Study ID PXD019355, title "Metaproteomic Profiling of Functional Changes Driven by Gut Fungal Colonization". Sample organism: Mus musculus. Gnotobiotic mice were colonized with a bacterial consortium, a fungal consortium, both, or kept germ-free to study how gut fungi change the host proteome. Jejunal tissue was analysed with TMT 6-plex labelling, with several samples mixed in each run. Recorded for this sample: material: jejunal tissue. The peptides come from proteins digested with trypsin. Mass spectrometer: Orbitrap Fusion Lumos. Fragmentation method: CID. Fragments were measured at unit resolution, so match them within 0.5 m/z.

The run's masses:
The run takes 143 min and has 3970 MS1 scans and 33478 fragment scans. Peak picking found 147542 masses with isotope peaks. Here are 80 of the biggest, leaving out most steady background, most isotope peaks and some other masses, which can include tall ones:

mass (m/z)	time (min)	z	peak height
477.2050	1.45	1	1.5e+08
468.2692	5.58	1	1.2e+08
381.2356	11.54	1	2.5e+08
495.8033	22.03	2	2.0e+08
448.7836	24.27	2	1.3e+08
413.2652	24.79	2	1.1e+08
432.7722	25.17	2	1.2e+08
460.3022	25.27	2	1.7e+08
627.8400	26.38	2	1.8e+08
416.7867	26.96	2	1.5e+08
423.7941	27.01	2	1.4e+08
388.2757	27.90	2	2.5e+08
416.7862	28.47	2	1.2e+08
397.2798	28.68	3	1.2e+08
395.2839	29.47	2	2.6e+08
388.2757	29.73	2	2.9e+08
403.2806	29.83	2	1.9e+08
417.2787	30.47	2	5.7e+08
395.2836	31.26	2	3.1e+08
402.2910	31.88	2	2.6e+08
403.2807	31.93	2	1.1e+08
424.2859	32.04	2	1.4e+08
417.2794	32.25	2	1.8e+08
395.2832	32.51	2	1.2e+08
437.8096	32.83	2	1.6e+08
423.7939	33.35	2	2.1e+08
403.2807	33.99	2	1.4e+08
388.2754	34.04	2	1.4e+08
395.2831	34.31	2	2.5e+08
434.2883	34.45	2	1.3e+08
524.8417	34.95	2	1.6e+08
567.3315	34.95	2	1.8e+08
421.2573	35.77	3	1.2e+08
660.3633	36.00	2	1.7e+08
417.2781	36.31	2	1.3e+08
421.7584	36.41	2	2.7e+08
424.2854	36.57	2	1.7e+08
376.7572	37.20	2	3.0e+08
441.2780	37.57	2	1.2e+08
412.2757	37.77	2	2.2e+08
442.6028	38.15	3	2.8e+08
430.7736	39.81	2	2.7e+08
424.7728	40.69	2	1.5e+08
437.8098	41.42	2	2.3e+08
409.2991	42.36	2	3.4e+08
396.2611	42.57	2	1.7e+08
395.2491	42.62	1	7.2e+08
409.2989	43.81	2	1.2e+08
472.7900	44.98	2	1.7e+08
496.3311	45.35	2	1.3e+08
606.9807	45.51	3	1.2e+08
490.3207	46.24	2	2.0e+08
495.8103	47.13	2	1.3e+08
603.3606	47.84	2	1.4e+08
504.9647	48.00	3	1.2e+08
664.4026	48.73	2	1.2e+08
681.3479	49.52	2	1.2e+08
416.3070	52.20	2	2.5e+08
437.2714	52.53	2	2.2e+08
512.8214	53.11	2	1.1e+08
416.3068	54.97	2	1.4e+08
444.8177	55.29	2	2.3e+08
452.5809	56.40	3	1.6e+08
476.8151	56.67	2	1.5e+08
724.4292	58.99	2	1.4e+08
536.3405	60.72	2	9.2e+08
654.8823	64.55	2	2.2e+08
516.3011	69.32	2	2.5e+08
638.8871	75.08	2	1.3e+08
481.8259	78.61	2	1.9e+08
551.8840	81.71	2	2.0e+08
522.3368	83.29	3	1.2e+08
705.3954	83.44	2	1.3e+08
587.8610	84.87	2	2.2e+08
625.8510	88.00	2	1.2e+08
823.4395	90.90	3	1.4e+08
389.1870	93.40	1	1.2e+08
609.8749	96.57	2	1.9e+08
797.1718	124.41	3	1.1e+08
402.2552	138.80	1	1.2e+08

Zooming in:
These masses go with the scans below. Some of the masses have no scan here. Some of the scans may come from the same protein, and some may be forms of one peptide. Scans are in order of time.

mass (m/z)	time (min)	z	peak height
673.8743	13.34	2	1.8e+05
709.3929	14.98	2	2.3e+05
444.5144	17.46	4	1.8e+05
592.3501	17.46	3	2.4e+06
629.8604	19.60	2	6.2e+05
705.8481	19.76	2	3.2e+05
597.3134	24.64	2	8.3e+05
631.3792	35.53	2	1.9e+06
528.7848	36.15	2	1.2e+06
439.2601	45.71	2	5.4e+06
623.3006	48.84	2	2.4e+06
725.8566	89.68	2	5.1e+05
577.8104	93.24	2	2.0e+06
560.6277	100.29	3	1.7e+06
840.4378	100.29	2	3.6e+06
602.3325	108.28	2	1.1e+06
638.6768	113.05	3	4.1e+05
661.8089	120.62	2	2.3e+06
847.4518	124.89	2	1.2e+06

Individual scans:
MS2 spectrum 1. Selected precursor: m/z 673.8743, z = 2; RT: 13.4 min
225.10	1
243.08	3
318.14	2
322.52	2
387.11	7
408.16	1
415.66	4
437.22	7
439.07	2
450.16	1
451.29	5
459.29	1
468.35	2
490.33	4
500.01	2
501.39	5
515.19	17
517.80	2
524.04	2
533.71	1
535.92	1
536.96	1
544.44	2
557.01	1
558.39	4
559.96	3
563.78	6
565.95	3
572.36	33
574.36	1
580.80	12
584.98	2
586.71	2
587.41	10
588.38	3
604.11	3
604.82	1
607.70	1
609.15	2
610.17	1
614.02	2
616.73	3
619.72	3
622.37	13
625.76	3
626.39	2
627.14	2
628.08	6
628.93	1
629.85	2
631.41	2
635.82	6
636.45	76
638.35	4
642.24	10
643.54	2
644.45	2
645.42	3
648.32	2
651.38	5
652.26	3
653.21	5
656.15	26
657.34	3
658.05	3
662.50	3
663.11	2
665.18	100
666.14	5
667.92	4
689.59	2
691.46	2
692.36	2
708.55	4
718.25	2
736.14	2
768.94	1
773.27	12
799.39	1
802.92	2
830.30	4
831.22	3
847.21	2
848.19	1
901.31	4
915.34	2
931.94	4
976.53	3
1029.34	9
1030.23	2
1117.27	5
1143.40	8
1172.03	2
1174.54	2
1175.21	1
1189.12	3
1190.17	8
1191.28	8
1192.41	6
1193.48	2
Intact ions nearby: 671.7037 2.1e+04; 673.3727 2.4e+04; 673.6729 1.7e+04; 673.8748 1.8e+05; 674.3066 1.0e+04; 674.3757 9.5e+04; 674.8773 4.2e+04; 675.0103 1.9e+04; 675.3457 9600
Candidate: [+229.1629]-K[+229.1629]GEGAQNQG
Estimated confidence: near certain, 99%
Source protein: Ribosome-binding protein 1 (Rrbp1, Q99PL5)
Peak annotations:
y_3	318.14
b_6(2+)	515.19
b_7(2+)	572.36
b_1	587.41
b_1 isotope	588.38
b_8(2+)	636.45
b_2	644.45
b_3	773.27
b_4	830.30
b_4 isotope	831.22
b_5	901.31
b_6	1029.34
b_6 isotope	1030.23
b_7	1143.40

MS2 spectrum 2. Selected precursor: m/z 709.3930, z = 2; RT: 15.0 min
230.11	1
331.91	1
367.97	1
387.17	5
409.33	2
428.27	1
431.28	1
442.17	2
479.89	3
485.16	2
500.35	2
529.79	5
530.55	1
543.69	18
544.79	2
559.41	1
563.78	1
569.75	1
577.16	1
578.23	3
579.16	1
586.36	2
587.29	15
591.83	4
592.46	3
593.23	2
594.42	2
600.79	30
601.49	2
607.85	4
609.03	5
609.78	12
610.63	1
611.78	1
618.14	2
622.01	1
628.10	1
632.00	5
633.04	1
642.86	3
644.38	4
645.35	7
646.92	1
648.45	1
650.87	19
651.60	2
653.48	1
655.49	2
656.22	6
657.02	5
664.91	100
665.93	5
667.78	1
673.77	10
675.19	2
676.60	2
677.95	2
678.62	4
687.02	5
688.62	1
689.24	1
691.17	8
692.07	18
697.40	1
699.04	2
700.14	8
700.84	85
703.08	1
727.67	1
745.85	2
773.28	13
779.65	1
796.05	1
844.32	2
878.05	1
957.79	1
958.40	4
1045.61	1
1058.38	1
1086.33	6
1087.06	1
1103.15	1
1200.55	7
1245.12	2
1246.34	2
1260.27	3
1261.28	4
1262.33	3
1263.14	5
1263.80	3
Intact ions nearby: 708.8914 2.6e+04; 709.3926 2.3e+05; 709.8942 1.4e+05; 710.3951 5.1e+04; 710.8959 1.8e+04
Candidate: [+229.1629]-K[+229.1629]GEANQNQA
Estimated confidence: near certain, 99%
Source protein: Ribosome-binding protein 1 (Rrbp1, Q99PL5)
Peak annotations:
y_4-H2O	442.17
b_6(2+)	543.69
b_1	587.29
b_7(2+)	600.79
b_2	644.38
y_6	645.35
b_8(2+)	664.91
b_3	773.28
b_5	958.40
b_6	1086.33
b_7	1200.55

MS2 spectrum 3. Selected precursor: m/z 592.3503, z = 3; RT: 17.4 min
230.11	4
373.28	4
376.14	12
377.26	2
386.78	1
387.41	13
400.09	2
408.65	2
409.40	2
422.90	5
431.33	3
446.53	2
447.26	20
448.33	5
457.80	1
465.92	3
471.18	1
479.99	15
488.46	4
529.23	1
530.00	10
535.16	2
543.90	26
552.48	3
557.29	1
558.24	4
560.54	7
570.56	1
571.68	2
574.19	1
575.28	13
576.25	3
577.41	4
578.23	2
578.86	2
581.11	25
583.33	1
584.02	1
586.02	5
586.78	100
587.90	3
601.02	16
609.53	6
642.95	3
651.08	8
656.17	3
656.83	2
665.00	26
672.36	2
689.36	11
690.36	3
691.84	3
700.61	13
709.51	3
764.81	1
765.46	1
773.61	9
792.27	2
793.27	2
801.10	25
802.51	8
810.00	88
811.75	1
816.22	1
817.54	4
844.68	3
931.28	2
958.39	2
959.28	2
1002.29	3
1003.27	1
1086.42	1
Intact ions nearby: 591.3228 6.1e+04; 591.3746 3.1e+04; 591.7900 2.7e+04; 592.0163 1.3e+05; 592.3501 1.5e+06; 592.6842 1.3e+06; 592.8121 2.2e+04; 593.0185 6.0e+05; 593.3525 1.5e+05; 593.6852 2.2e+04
Compared with scan 2, this peptide measures about 357.26 Da heavier. The peaks in common include scan 2's b_3, b_6(2+), b_7(2+) and b_8(2+).
Candidate: [+229.1629]-K[+229.1629]GEANQNQAK[+229.1629]
Estimated confidence: near certain, 99%
Source protein: Ribosome-binding protein 1 (Rrbp1, Q99PL5)
Peak annotations:
y_1	376.14
y_1 isotope	377.26
b_3(2+)	387.41
b_4(2+)	422.90
y_2	447.26
y_2 isotope	448.33
b_5(2+)	479.99
b_6(2+)	543.90
y_3	575.28
y_3 isotope	576.25
b_7(2+)	601.02
b_8(2+)	665.00
y_4-NH3	672.36
y_4	689.36
y_4 isotope	690.36
b_9(2+)	700.61
b_3	773.61
y_5	817.54
b_4	844.68

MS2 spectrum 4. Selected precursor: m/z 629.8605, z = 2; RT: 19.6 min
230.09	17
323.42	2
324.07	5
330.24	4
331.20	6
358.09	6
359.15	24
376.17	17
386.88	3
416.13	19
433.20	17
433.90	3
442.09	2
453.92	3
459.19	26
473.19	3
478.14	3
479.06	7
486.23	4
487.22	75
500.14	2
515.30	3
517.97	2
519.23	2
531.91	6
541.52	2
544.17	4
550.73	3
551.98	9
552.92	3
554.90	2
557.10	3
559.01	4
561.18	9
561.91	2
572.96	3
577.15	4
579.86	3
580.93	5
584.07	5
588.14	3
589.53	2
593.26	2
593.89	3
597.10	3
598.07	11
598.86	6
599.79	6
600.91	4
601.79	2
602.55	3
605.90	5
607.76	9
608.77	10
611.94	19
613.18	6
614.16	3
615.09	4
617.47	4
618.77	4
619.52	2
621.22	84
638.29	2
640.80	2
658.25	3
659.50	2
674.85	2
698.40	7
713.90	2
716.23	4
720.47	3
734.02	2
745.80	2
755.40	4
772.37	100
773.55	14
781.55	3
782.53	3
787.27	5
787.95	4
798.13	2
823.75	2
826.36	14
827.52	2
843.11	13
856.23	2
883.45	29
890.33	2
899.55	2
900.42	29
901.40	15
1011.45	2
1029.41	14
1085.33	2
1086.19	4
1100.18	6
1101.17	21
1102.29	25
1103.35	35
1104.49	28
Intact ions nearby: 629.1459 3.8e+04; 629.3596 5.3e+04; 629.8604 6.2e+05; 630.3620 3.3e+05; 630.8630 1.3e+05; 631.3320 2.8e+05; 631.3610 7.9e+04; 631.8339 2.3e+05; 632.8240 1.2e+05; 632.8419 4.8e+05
Candidate: [+229.1629]-EGAPNQGK[+229.1629]
Estimated confidence: near certain, 99%
Source protein: Ribosome-binding protein 1 (Rrbp1, Q99PL5)
Peak annotations:
a_1	331.20
b_1	359.15
y_1	376.17
b_2	416.13
y_2	433.20
a_3	459.19
b_3	487.22
y_3	561.18
y_4-NH3	658.25
b_5	698.40
y_5-NH3	755.40
y_5	772.37
y_5 isotope	773.55
b_6	826.36
b_6 isotope	827.52
b_7	883.45
y_7	900.42
y_7 isotope	901.40

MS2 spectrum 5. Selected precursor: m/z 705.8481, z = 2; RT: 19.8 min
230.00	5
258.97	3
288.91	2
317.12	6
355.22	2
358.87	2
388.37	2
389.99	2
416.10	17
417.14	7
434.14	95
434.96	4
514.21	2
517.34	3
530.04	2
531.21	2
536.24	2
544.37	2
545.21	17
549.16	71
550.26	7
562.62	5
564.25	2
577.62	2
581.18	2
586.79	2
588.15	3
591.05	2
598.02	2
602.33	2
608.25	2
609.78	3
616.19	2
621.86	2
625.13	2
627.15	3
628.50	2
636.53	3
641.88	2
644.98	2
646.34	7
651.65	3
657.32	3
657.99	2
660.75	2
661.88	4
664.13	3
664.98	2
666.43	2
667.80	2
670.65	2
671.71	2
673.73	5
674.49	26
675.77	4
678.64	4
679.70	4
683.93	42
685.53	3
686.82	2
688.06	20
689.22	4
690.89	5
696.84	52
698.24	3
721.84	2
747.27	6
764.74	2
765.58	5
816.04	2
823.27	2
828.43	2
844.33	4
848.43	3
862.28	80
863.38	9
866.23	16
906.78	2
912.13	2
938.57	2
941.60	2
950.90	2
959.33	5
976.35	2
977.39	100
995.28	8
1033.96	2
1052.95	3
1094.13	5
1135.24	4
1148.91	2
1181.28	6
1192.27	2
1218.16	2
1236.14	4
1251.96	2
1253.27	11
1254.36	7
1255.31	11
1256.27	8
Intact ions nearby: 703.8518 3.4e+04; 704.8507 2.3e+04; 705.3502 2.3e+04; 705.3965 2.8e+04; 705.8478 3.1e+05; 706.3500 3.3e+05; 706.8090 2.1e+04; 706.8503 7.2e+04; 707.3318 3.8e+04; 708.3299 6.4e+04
Candidate: [+229.1629]-SVETTDDGTTR
Estimated confidence: near certain, 99%
Source protein: Catenin delta-1 (Ctnnd1, P30999)
Peak annotations:
b_1	317.12
b_2 or y_4-H2O	416.10
y_4	434.14
y_4 isotope	434.96
y_5-H2O	531.21
b_3	545.21
y_5	549.16
y_5 isotope	550.26
b_4	646.34
y_6	664.13
p-H2O(2+)	696.84
b_6-H2O	844.33
b_6	862.28
b_6 isotope	863.38
y_8	866.23
b_7-H2O	959.33
b_7	977.39
y_9	995.28

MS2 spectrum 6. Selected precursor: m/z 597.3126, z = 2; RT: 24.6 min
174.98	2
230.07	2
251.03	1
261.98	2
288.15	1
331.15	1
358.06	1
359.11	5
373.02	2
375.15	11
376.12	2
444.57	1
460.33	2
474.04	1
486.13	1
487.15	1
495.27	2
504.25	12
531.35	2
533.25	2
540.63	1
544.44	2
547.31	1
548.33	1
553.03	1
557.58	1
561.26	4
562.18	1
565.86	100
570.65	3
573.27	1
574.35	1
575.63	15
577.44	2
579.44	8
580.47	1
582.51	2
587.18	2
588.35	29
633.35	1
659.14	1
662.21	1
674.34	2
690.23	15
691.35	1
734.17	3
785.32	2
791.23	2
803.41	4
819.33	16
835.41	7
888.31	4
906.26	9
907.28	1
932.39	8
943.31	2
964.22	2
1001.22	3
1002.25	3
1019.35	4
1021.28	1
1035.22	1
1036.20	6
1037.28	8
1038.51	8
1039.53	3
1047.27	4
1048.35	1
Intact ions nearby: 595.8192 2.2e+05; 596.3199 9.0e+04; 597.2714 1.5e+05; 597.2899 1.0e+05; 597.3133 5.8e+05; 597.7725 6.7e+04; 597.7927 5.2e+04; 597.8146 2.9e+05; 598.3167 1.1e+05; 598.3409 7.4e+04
Candidate: [+229.1629]-ETTEESLR
Estimated confidence: near certain, 99%
Source protein: Heterogeneous nuclear ribonucleoproteins A2/B1 (Hnrnpa2b1, O88569)
Peak annotations:
y_1	174.98
b_1	359.11
y_3	375.15
y_3 isotope	376.12
y_4	504.25
b_3	561.26
b_3 isotope	562.18
p-H2O(2+)	588.35
b_4	690.23
b_4 isotope	691.35
y_6	734.17
b_5	819.33
y_7	835.41
b_6-H2O	888.31
b_6	906.26
b_6 isotope	907.28
b_7	1019.35

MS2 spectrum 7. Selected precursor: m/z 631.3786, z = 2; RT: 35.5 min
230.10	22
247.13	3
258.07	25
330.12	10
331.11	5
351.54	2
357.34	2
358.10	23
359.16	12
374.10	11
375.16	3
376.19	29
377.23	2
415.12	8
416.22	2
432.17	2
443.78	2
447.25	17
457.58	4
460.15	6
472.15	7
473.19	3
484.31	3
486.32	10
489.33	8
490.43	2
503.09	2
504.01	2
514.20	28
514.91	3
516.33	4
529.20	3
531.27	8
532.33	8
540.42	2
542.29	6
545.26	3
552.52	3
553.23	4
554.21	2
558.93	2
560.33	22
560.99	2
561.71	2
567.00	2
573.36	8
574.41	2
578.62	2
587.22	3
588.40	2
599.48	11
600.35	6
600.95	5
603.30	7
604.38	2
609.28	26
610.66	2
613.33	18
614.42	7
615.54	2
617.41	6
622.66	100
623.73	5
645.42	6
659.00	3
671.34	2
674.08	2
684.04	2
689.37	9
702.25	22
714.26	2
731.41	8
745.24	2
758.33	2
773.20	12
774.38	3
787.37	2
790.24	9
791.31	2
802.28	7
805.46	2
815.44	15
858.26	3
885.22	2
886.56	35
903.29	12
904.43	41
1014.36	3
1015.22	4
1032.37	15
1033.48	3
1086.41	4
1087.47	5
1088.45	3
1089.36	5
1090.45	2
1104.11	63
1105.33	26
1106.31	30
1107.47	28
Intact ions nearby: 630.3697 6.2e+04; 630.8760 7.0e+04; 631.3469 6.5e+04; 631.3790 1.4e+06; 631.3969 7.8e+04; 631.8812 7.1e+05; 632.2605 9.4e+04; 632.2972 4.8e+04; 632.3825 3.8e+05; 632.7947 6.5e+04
Candidate: [+229.1629]-QNTELAK[+229.1629]
Estimated confidence: likely, 80%
Source protein: Ribosome-binding protein 1 (Rrbp1, Q99PL5), if the peptide is right
Peak annotations:
a_1	330.12
b_1	358.10
y_1	376.19
y_1 isotope	377.23
y_2	447.25
b_2	472.15
y_3-H2O	542.29
a_3	545.26
y_3	560.33
b_3	573.36
b_3 isotope	574.41
p-H2O(2+)	622.66
y_4-H2O	671.34
y_4	689.37
b_4	702.25
b_5	815.44
b_6	886.56
y_6	904.43

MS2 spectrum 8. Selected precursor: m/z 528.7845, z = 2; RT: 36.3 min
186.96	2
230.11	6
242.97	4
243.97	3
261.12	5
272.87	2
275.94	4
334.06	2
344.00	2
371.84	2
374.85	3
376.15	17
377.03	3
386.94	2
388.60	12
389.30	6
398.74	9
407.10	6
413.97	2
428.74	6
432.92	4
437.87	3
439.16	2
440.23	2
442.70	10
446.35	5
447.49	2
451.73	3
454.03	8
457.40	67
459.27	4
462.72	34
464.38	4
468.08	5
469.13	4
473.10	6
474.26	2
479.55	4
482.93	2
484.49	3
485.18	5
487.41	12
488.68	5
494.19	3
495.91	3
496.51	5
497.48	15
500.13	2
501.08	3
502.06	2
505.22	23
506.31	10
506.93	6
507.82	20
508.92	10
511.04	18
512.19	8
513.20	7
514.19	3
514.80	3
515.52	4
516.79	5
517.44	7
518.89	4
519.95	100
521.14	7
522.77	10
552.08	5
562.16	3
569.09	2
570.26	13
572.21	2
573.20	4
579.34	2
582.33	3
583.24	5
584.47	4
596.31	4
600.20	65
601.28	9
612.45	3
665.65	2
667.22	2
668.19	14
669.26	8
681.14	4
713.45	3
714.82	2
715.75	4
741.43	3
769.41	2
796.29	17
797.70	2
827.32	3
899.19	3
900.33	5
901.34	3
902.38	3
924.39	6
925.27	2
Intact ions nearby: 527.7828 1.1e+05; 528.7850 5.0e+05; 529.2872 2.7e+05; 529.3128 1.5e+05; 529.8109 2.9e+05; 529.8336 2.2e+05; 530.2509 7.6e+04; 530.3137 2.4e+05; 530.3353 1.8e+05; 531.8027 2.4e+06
Candidate: [+229.1629]-NLPGGQQN
Estimated confidence: near certain, 99%
Source protein: Catenin delta-1 (Ctnnd1, P30999)
Peak annotations:
y_2	261.12
b_2-H2O	439.16
b_2	457.40
p-H2O(2+)	519.95
y_6	600.20
y_6 isotope	601.28
b_5	668.19
b_5 isotope	669.26
b_6	796.29
b_7	924.39
b_7 isotope	925.27

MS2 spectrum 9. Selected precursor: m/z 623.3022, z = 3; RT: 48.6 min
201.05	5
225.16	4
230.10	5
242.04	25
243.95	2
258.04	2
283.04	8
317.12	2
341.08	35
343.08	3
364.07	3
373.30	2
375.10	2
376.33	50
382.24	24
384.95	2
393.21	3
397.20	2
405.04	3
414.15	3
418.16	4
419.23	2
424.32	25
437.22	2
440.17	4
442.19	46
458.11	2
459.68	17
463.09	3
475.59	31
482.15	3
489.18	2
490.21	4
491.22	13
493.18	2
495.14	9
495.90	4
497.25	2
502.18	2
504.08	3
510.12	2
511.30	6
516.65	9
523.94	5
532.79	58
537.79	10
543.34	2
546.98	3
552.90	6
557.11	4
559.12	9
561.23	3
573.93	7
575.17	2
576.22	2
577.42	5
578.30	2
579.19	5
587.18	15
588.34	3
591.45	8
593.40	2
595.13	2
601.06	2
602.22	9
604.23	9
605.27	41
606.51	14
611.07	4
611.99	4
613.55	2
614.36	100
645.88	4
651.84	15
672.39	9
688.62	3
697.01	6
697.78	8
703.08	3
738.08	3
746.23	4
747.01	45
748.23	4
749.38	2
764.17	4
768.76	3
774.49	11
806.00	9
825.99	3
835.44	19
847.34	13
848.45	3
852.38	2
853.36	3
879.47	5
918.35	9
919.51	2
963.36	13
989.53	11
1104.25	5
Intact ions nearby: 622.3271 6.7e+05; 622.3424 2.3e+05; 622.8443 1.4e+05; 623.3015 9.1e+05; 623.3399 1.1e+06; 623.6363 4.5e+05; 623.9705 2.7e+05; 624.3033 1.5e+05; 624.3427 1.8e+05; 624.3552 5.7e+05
Candidate: [+229.1629]-DC[+57.0215]QDVAADC[+57.0215]EVK[+229.1629]
Estimated confidence: near certain, 99%
Source protein: Thioredoxin (Txn, P10639)
Peak annotations:
y_1	376.33
b_5(2+)	424.32
b_6(2+)	459.68
y_2	475.59
b_7(2+)	495.14
y_7(2+)	511.30
y_3	604.23
a_3	605.27
b_11(2+)	747.01
b_5	847.34
b_5 isotope	848.45
y_5	879.47
b_6	918.35
b_6 isotope	919.51
b_7	989.53

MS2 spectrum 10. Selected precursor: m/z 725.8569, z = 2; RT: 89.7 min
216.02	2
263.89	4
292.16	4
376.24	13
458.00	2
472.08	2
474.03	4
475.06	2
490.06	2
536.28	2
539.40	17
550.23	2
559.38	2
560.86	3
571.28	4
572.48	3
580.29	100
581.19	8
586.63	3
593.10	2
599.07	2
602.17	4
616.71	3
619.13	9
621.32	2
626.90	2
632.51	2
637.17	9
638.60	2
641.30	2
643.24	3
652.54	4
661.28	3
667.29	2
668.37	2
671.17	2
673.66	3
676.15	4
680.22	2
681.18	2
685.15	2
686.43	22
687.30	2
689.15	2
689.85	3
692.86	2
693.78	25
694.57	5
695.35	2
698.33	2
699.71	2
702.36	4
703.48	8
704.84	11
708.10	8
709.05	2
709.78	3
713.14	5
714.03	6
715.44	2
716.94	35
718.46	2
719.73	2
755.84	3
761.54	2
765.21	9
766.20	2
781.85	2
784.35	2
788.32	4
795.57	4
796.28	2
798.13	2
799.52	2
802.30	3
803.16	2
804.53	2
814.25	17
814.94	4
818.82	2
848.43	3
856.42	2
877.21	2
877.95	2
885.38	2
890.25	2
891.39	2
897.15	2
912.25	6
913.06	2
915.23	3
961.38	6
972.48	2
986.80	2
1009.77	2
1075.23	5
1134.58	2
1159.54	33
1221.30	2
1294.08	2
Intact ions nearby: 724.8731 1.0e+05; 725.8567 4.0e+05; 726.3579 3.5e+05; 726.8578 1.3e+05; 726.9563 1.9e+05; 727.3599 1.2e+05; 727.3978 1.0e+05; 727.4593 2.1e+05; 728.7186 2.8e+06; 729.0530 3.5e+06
Candidate: C[+57.0215]MPTFQFYK[+229.1629]
Estimated confidence: near certain, 99%
Source protein: Thioredoxin (Txn, P10639)
Peak annotations:
a_2	263.89
b_2	292.16
y_1	376.24
y_2	539.40
y_7(2+)	580.29
b_5-H2O	619.13
b_5	637.17
y_3-H2O	668.37
y_3	686.43
y_3 isotope	687.30
p-H2O(2+)	716.94
b_6	765.21
b_6 isotope	766.20
y_4	814.25
b_7	912.25
b_7 isotope	913.06
y_5	961.38
b_8	1075.23
y_7	1159.54

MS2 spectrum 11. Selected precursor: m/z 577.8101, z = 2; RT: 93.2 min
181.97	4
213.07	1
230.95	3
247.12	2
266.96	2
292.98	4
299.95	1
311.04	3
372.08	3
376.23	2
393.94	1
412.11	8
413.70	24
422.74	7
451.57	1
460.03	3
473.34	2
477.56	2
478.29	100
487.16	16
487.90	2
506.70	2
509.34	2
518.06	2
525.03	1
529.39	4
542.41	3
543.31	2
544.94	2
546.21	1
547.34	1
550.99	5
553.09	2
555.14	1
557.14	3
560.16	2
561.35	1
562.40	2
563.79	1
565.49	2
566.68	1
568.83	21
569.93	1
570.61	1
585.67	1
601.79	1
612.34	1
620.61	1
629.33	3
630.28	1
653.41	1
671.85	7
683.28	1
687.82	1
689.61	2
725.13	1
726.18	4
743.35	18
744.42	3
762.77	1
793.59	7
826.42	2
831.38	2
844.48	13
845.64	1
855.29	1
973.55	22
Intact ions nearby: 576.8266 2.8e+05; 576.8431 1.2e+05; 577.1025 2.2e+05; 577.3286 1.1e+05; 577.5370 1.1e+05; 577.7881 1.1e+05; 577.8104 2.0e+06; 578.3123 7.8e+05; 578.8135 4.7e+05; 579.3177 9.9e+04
Candidate: [+229.1629]-LEASITEY
Estimated confidence: near certain, 99%
Source protein: Thioredoxin (Txn, P10639)
Peak annotations:
y_1	181.97
y_2-H2O	292.98
y_2	311.04
y_3	412.11
p-H2O(2+)	568.83
b_5	743.35
b_5 isotope	744.42
b_6-H2O	826.42
b_6	844.48
b_6 isotope	845.64
b_7	973.55

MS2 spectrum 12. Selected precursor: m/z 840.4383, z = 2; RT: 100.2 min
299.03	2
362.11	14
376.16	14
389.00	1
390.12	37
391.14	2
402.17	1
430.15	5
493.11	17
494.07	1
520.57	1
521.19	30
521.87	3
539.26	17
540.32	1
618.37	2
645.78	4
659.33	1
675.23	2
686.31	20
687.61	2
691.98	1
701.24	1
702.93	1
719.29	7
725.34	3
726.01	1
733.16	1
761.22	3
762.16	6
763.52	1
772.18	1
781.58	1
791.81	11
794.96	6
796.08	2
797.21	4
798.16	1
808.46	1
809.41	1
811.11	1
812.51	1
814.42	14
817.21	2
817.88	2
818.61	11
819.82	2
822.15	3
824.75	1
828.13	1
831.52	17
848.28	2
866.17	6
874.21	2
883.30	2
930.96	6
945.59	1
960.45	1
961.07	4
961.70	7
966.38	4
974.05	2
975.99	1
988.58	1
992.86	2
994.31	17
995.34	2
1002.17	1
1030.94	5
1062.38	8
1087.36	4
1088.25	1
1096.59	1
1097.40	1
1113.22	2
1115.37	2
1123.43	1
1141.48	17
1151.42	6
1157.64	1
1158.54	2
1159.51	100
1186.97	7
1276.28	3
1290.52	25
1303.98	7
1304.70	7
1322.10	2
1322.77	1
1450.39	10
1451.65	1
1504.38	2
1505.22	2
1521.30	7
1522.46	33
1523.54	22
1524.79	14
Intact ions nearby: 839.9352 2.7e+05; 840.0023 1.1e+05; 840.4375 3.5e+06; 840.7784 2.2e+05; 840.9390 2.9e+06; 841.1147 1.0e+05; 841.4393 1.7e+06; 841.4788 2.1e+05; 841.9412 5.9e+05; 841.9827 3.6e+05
Relative to scan 10, the neutral mass is about 229.16 Da heavier. Recurring here: that scan's y_1, y_2, y_3, y_4 and y_7. Shifted by that mass: that scan's b_2 to 521.19, b_6 to 994.31, b_7 to 1141.48.
Candidate: [+229.1629]-C[+57.0215]MPTFQFYK[+229.1629]
Estimated confidence: near certain, 99%
Source protein: Thioredoxin (Txn, P10639)
Peak annotations:
a_1	362.11
y_1	376.16
b_1	390.12
b_1 isotope	391.14
a_2	493.11
b_2	521.19
y_2	539.26
y_2 isotope	540.32
y_8(2+)	645.78
y_3	686.31
b_4	719.29
y_4	814.42
p-H2O(2+)	831.52
a_6	966.38
b_6	994.31
b_6 isotope	995.34
y_6	1062.38
b_7	1141.48
y_7	1159.51
y_8	1290.52

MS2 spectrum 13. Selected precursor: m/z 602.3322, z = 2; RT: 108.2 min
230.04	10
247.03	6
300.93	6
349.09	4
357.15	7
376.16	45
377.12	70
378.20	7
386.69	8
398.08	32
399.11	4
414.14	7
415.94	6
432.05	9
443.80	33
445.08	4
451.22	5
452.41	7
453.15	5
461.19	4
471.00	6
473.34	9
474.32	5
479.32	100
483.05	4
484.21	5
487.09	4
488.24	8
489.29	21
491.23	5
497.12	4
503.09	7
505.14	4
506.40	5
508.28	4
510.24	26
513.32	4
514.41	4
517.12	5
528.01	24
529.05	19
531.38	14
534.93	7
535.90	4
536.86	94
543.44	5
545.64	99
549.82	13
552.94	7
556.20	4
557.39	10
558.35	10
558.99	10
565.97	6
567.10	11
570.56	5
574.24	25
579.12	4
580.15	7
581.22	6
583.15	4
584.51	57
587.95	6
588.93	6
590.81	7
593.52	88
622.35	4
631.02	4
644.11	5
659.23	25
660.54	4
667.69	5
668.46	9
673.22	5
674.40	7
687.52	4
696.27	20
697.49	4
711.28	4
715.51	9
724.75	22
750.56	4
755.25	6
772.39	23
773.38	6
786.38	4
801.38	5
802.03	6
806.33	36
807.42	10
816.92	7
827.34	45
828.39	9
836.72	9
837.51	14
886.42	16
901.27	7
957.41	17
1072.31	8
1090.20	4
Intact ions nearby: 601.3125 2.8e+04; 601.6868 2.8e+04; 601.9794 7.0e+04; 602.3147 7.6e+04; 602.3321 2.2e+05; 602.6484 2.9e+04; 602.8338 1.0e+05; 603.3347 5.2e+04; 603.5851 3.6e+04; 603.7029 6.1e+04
Candidate: [+229.1629]-FPGQLNADL
Estimated confidence: near certain, 99%
Source protein: Tubulin beta-5 chain (Tubb5, P99024) (or a close relative)
Peak annotations:
y_2-NH3	230.04
y_2	247.03
a_1	349.09
b_1	377.12
b_1 isotope	378.20
y_4-H2O	414.14
y_4	432.05
b_3-H2O	513.32
b_3	531.38
p-H2O(2+)	593.52
b_4	659.23
y_6	673.22
b_5	772.39
b_5 isotope	773.38
y_8	827.34
y_8 isotope	828.39
b_6	886.42
b_7	957.41

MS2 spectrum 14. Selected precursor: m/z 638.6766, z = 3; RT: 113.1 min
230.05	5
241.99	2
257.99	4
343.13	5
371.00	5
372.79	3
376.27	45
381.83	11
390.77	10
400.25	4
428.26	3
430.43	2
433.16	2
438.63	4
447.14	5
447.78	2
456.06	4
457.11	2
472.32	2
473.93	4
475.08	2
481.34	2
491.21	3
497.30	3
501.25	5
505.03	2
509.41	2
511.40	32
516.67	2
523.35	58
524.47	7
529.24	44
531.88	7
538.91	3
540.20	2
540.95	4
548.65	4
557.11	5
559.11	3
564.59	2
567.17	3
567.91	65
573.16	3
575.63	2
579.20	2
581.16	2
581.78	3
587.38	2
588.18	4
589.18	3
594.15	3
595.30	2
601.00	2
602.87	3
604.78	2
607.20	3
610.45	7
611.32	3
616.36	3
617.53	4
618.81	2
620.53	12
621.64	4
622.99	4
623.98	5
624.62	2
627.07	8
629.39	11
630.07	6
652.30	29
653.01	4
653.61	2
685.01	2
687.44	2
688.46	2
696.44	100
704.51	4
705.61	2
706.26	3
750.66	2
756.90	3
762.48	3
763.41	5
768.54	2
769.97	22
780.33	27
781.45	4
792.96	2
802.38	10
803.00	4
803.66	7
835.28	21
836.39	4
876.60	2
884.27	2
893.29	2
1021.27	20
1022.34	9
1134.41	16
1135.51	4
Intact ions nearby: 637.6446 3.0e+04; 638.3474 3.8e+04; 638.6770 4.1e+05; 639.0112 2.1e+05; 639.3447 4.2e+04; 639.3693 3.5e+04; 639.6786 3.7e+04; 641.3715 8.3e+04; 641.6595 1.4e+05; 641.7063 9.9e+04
Candidate: [+229.1629]-QNYAEWLQEFK[+229.1629]
Estimated confidence: near certain, 99%
Source protein: Ribosome-binding protein 1 (Rrbp1, Q99PL5)
Peak annotations:
y_1	376.27
y_4(2+)	390.77
b_6(2+)	511.40
y_2	523.35
y_2 isotope	524.47
b_7(2+)	567.91
a_3	607.20
y_3	652.30
b_9(2+)	696.44
b_4	706.26
b_10(2+) or y_10-H2O(2+)	769.97
y_4	780.33
y_4 isotope	781.45
b_5	835.28
b_5 isotope	836.39
b_6	1021.27
b_6 isotope	1022.34
b_7	1134.41
b_7 isotope	1135.51

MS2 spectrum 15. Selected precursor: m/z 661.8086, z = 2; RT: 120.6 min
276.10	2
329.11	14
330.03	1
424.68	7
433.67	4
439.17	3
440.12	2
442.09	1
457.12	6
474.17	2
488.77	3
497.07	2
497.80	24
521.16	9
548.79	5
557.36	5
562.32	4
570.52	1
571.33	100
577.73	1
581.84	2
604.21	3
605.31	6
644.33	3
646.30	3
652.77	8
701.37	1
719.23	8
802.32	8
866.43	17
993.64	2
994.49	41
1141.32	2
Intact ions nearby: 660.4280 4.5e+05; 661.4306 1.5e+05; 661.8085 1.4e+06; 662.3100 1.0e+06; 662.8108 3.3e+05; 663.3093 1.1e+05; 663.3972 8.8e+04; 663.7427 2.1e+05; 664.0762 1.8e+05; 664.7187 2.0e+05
Against scan 12, this peptide measures about 357.26 Da lighter. The peaks in common include scan 12's b_2, b_4 and b_6. Shifted by that mass: that scan's y_3 to 329.11 (y_2 here), y_4 to 457.12 (y_3 here), y_7 to 802.32 (y_6 here).
Candidate: [+229.1629]-C[+57.0215]MPTFQFY
Estimated confidence: near certain, 99%
Source protein: Thioredoxin (Txn, P10639)
Peak annotations:
y_2	329.11
y_3-H2O	439.17
y_3	457.12
b_2	521.16
y_4	604.21
p-H2O(2+)	652.77
b_4-H2O	701.37
b_4	719.23
y_6	802.32
b_5	866.43
b_6	994.49

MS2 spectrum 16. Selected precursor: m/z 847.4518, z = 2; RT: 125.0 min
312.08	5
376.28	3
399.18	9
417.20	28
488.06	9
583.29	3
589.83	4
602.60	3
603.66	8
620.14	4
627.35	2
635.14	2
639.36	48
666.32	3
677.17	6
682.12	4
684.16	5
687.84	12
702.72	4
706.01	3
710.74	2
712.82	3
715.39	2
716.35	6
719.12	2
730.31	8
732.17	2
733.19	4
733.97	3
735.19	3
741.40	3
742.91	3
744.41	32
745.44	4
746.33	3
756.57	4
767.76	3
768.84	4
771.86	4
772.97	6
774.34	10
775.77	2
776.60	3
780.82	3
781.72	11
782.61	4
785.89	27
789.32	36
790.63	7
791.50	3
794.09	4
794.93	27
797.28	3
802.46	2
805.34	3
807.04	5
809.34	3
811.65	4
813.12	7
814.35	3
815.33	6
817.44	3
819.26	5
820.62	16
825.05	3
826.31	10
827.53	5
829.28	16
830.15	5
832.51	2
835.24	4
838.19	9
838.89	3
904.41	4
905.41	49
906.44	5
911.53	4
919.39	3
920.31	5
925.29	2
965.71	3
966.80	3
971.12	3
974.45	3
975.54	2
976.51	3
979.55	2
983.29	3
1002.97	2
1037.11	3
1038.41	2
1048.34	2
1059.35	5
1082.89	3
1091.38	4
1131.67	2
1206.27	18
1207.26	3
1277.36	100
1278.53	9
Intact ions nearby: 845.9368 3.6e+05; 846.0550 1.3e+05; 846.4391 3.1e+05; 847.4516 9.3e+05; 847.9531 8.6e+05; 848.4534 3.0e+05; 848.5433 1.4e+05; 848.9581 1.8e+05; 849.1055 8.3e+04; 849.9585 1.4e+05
Candidate: [+229.1629]-LHFFMPGFAPLTS
Estimated confidence: near certain, 99%
Source protein: Tubulin beta-5 chain (Tubb5, P99024) (or a close relative)
Peak annotations:
y_4-H2O	399.18
y_4	417.20
y_5	488.06
b_8(2+)	603.66
b_3	627.35
b_9(2+)	639.36
b_10(2+)	687.84
b_11(2+)	744.41
b_4	774.34
y_8	789.32
b_12(2+)	794.93
p-H2O(2+)	838.19
b_5	905.41
b_5 isotope	906.44
y_9	920.31
b_7	1059.35
b_9	1277.36
b_9 isotope	1278.53

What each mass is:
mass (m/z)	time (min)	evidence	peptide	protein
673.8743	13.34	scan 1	[+229.1629]-K[+229.1629]GEGAQNQG	Rrbp1
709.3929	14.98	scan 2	[+229.1629]-K[+229.1629]GEANQNQA	Rrbp1
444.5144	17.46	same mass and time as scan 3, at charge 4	[+229.1629]-K[+229.1629]GEANQNQAK[+229.1629]	Rrbp1
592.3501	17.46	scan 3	[+229.1629]-K[+229.1629]GEANQNQAK[+229.1629]	Rrbp1
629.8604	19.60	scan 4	[+229.1629]-EGAPNQGK[+229.1629]	Rrbp1
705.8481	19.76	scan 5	[+229.1629]-SVETTDDGTTR	Ctnnd1
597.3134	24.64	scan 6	[+229.1629]-ETTEESLR	Hnrnpa2b1
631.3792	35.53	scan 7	[+229.1629]-QNTELAK[+229.1629] (uncertain)	Rrbp1, if the peptide is right
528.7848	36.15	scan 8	[+229.1629]-NLPGGQQN	Ctnnd1
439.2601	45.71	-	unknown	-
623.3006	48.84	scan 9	[+229.1629]-DC[+57.0215]QDVAADC[+57.0215]EVK[+229.1629]	Txn
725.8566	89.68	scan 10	C[+57.0215]MPTFQFYK[+229.1629]	Txn
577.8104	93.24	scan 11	[+229.1629]-LEASITEY	Txn
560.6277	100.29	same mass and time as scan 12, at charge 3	[+229.1629]-C[+57.0215]MPTFQFYK[+229.1629]	Txn
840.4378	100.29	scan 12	[+229.1629]-C[+57.0215]MPTFQFYK[+229.1629]	Txn
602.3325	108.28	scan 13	[+229.1629]-FPGQLNADL	Tubb5 (or a close relative)
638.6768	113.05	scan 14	[+229.1629]-QNYAEWLQEFK[+229.1629]	Rrbp1
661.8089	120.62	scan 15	[+229.1629]-C[+57.0215]MPTFQFY	Txn
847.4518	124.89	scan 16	[+229.1629]-LHFFMPGFAPLTS	Tubb5 (or a close relative)

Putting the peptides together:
- Scans 1, 2, 3, 4 and 14: 5 peptides of Ribosome-binding protein 1 (Rrbp1, Q99PL5). These scans cover residues 210-218, 391-400, 774-781 and 1280-1290 of its 1605 residues. Scan 7 may belong here too.
- Scans 5 and 8: 2 peptides of Catenin delta-1 (Ctnnd1, P30999). These scans cover residues 125-135 and 758-765 of its 938 residues.
- Scans 9, 10, 11, 12 and 15: 4 peptides of Thioredoxin (Txn, P10639). These scans cover residues 61-81 and 97-104 of its 105 residues.
- Scans 13 and 16: 2 peptides of Tubulin beta-5 chain (Tubb5, P99024). These scans cover residues 242-250 and 263-275 of its 444 residues. Each could also come from a close relative.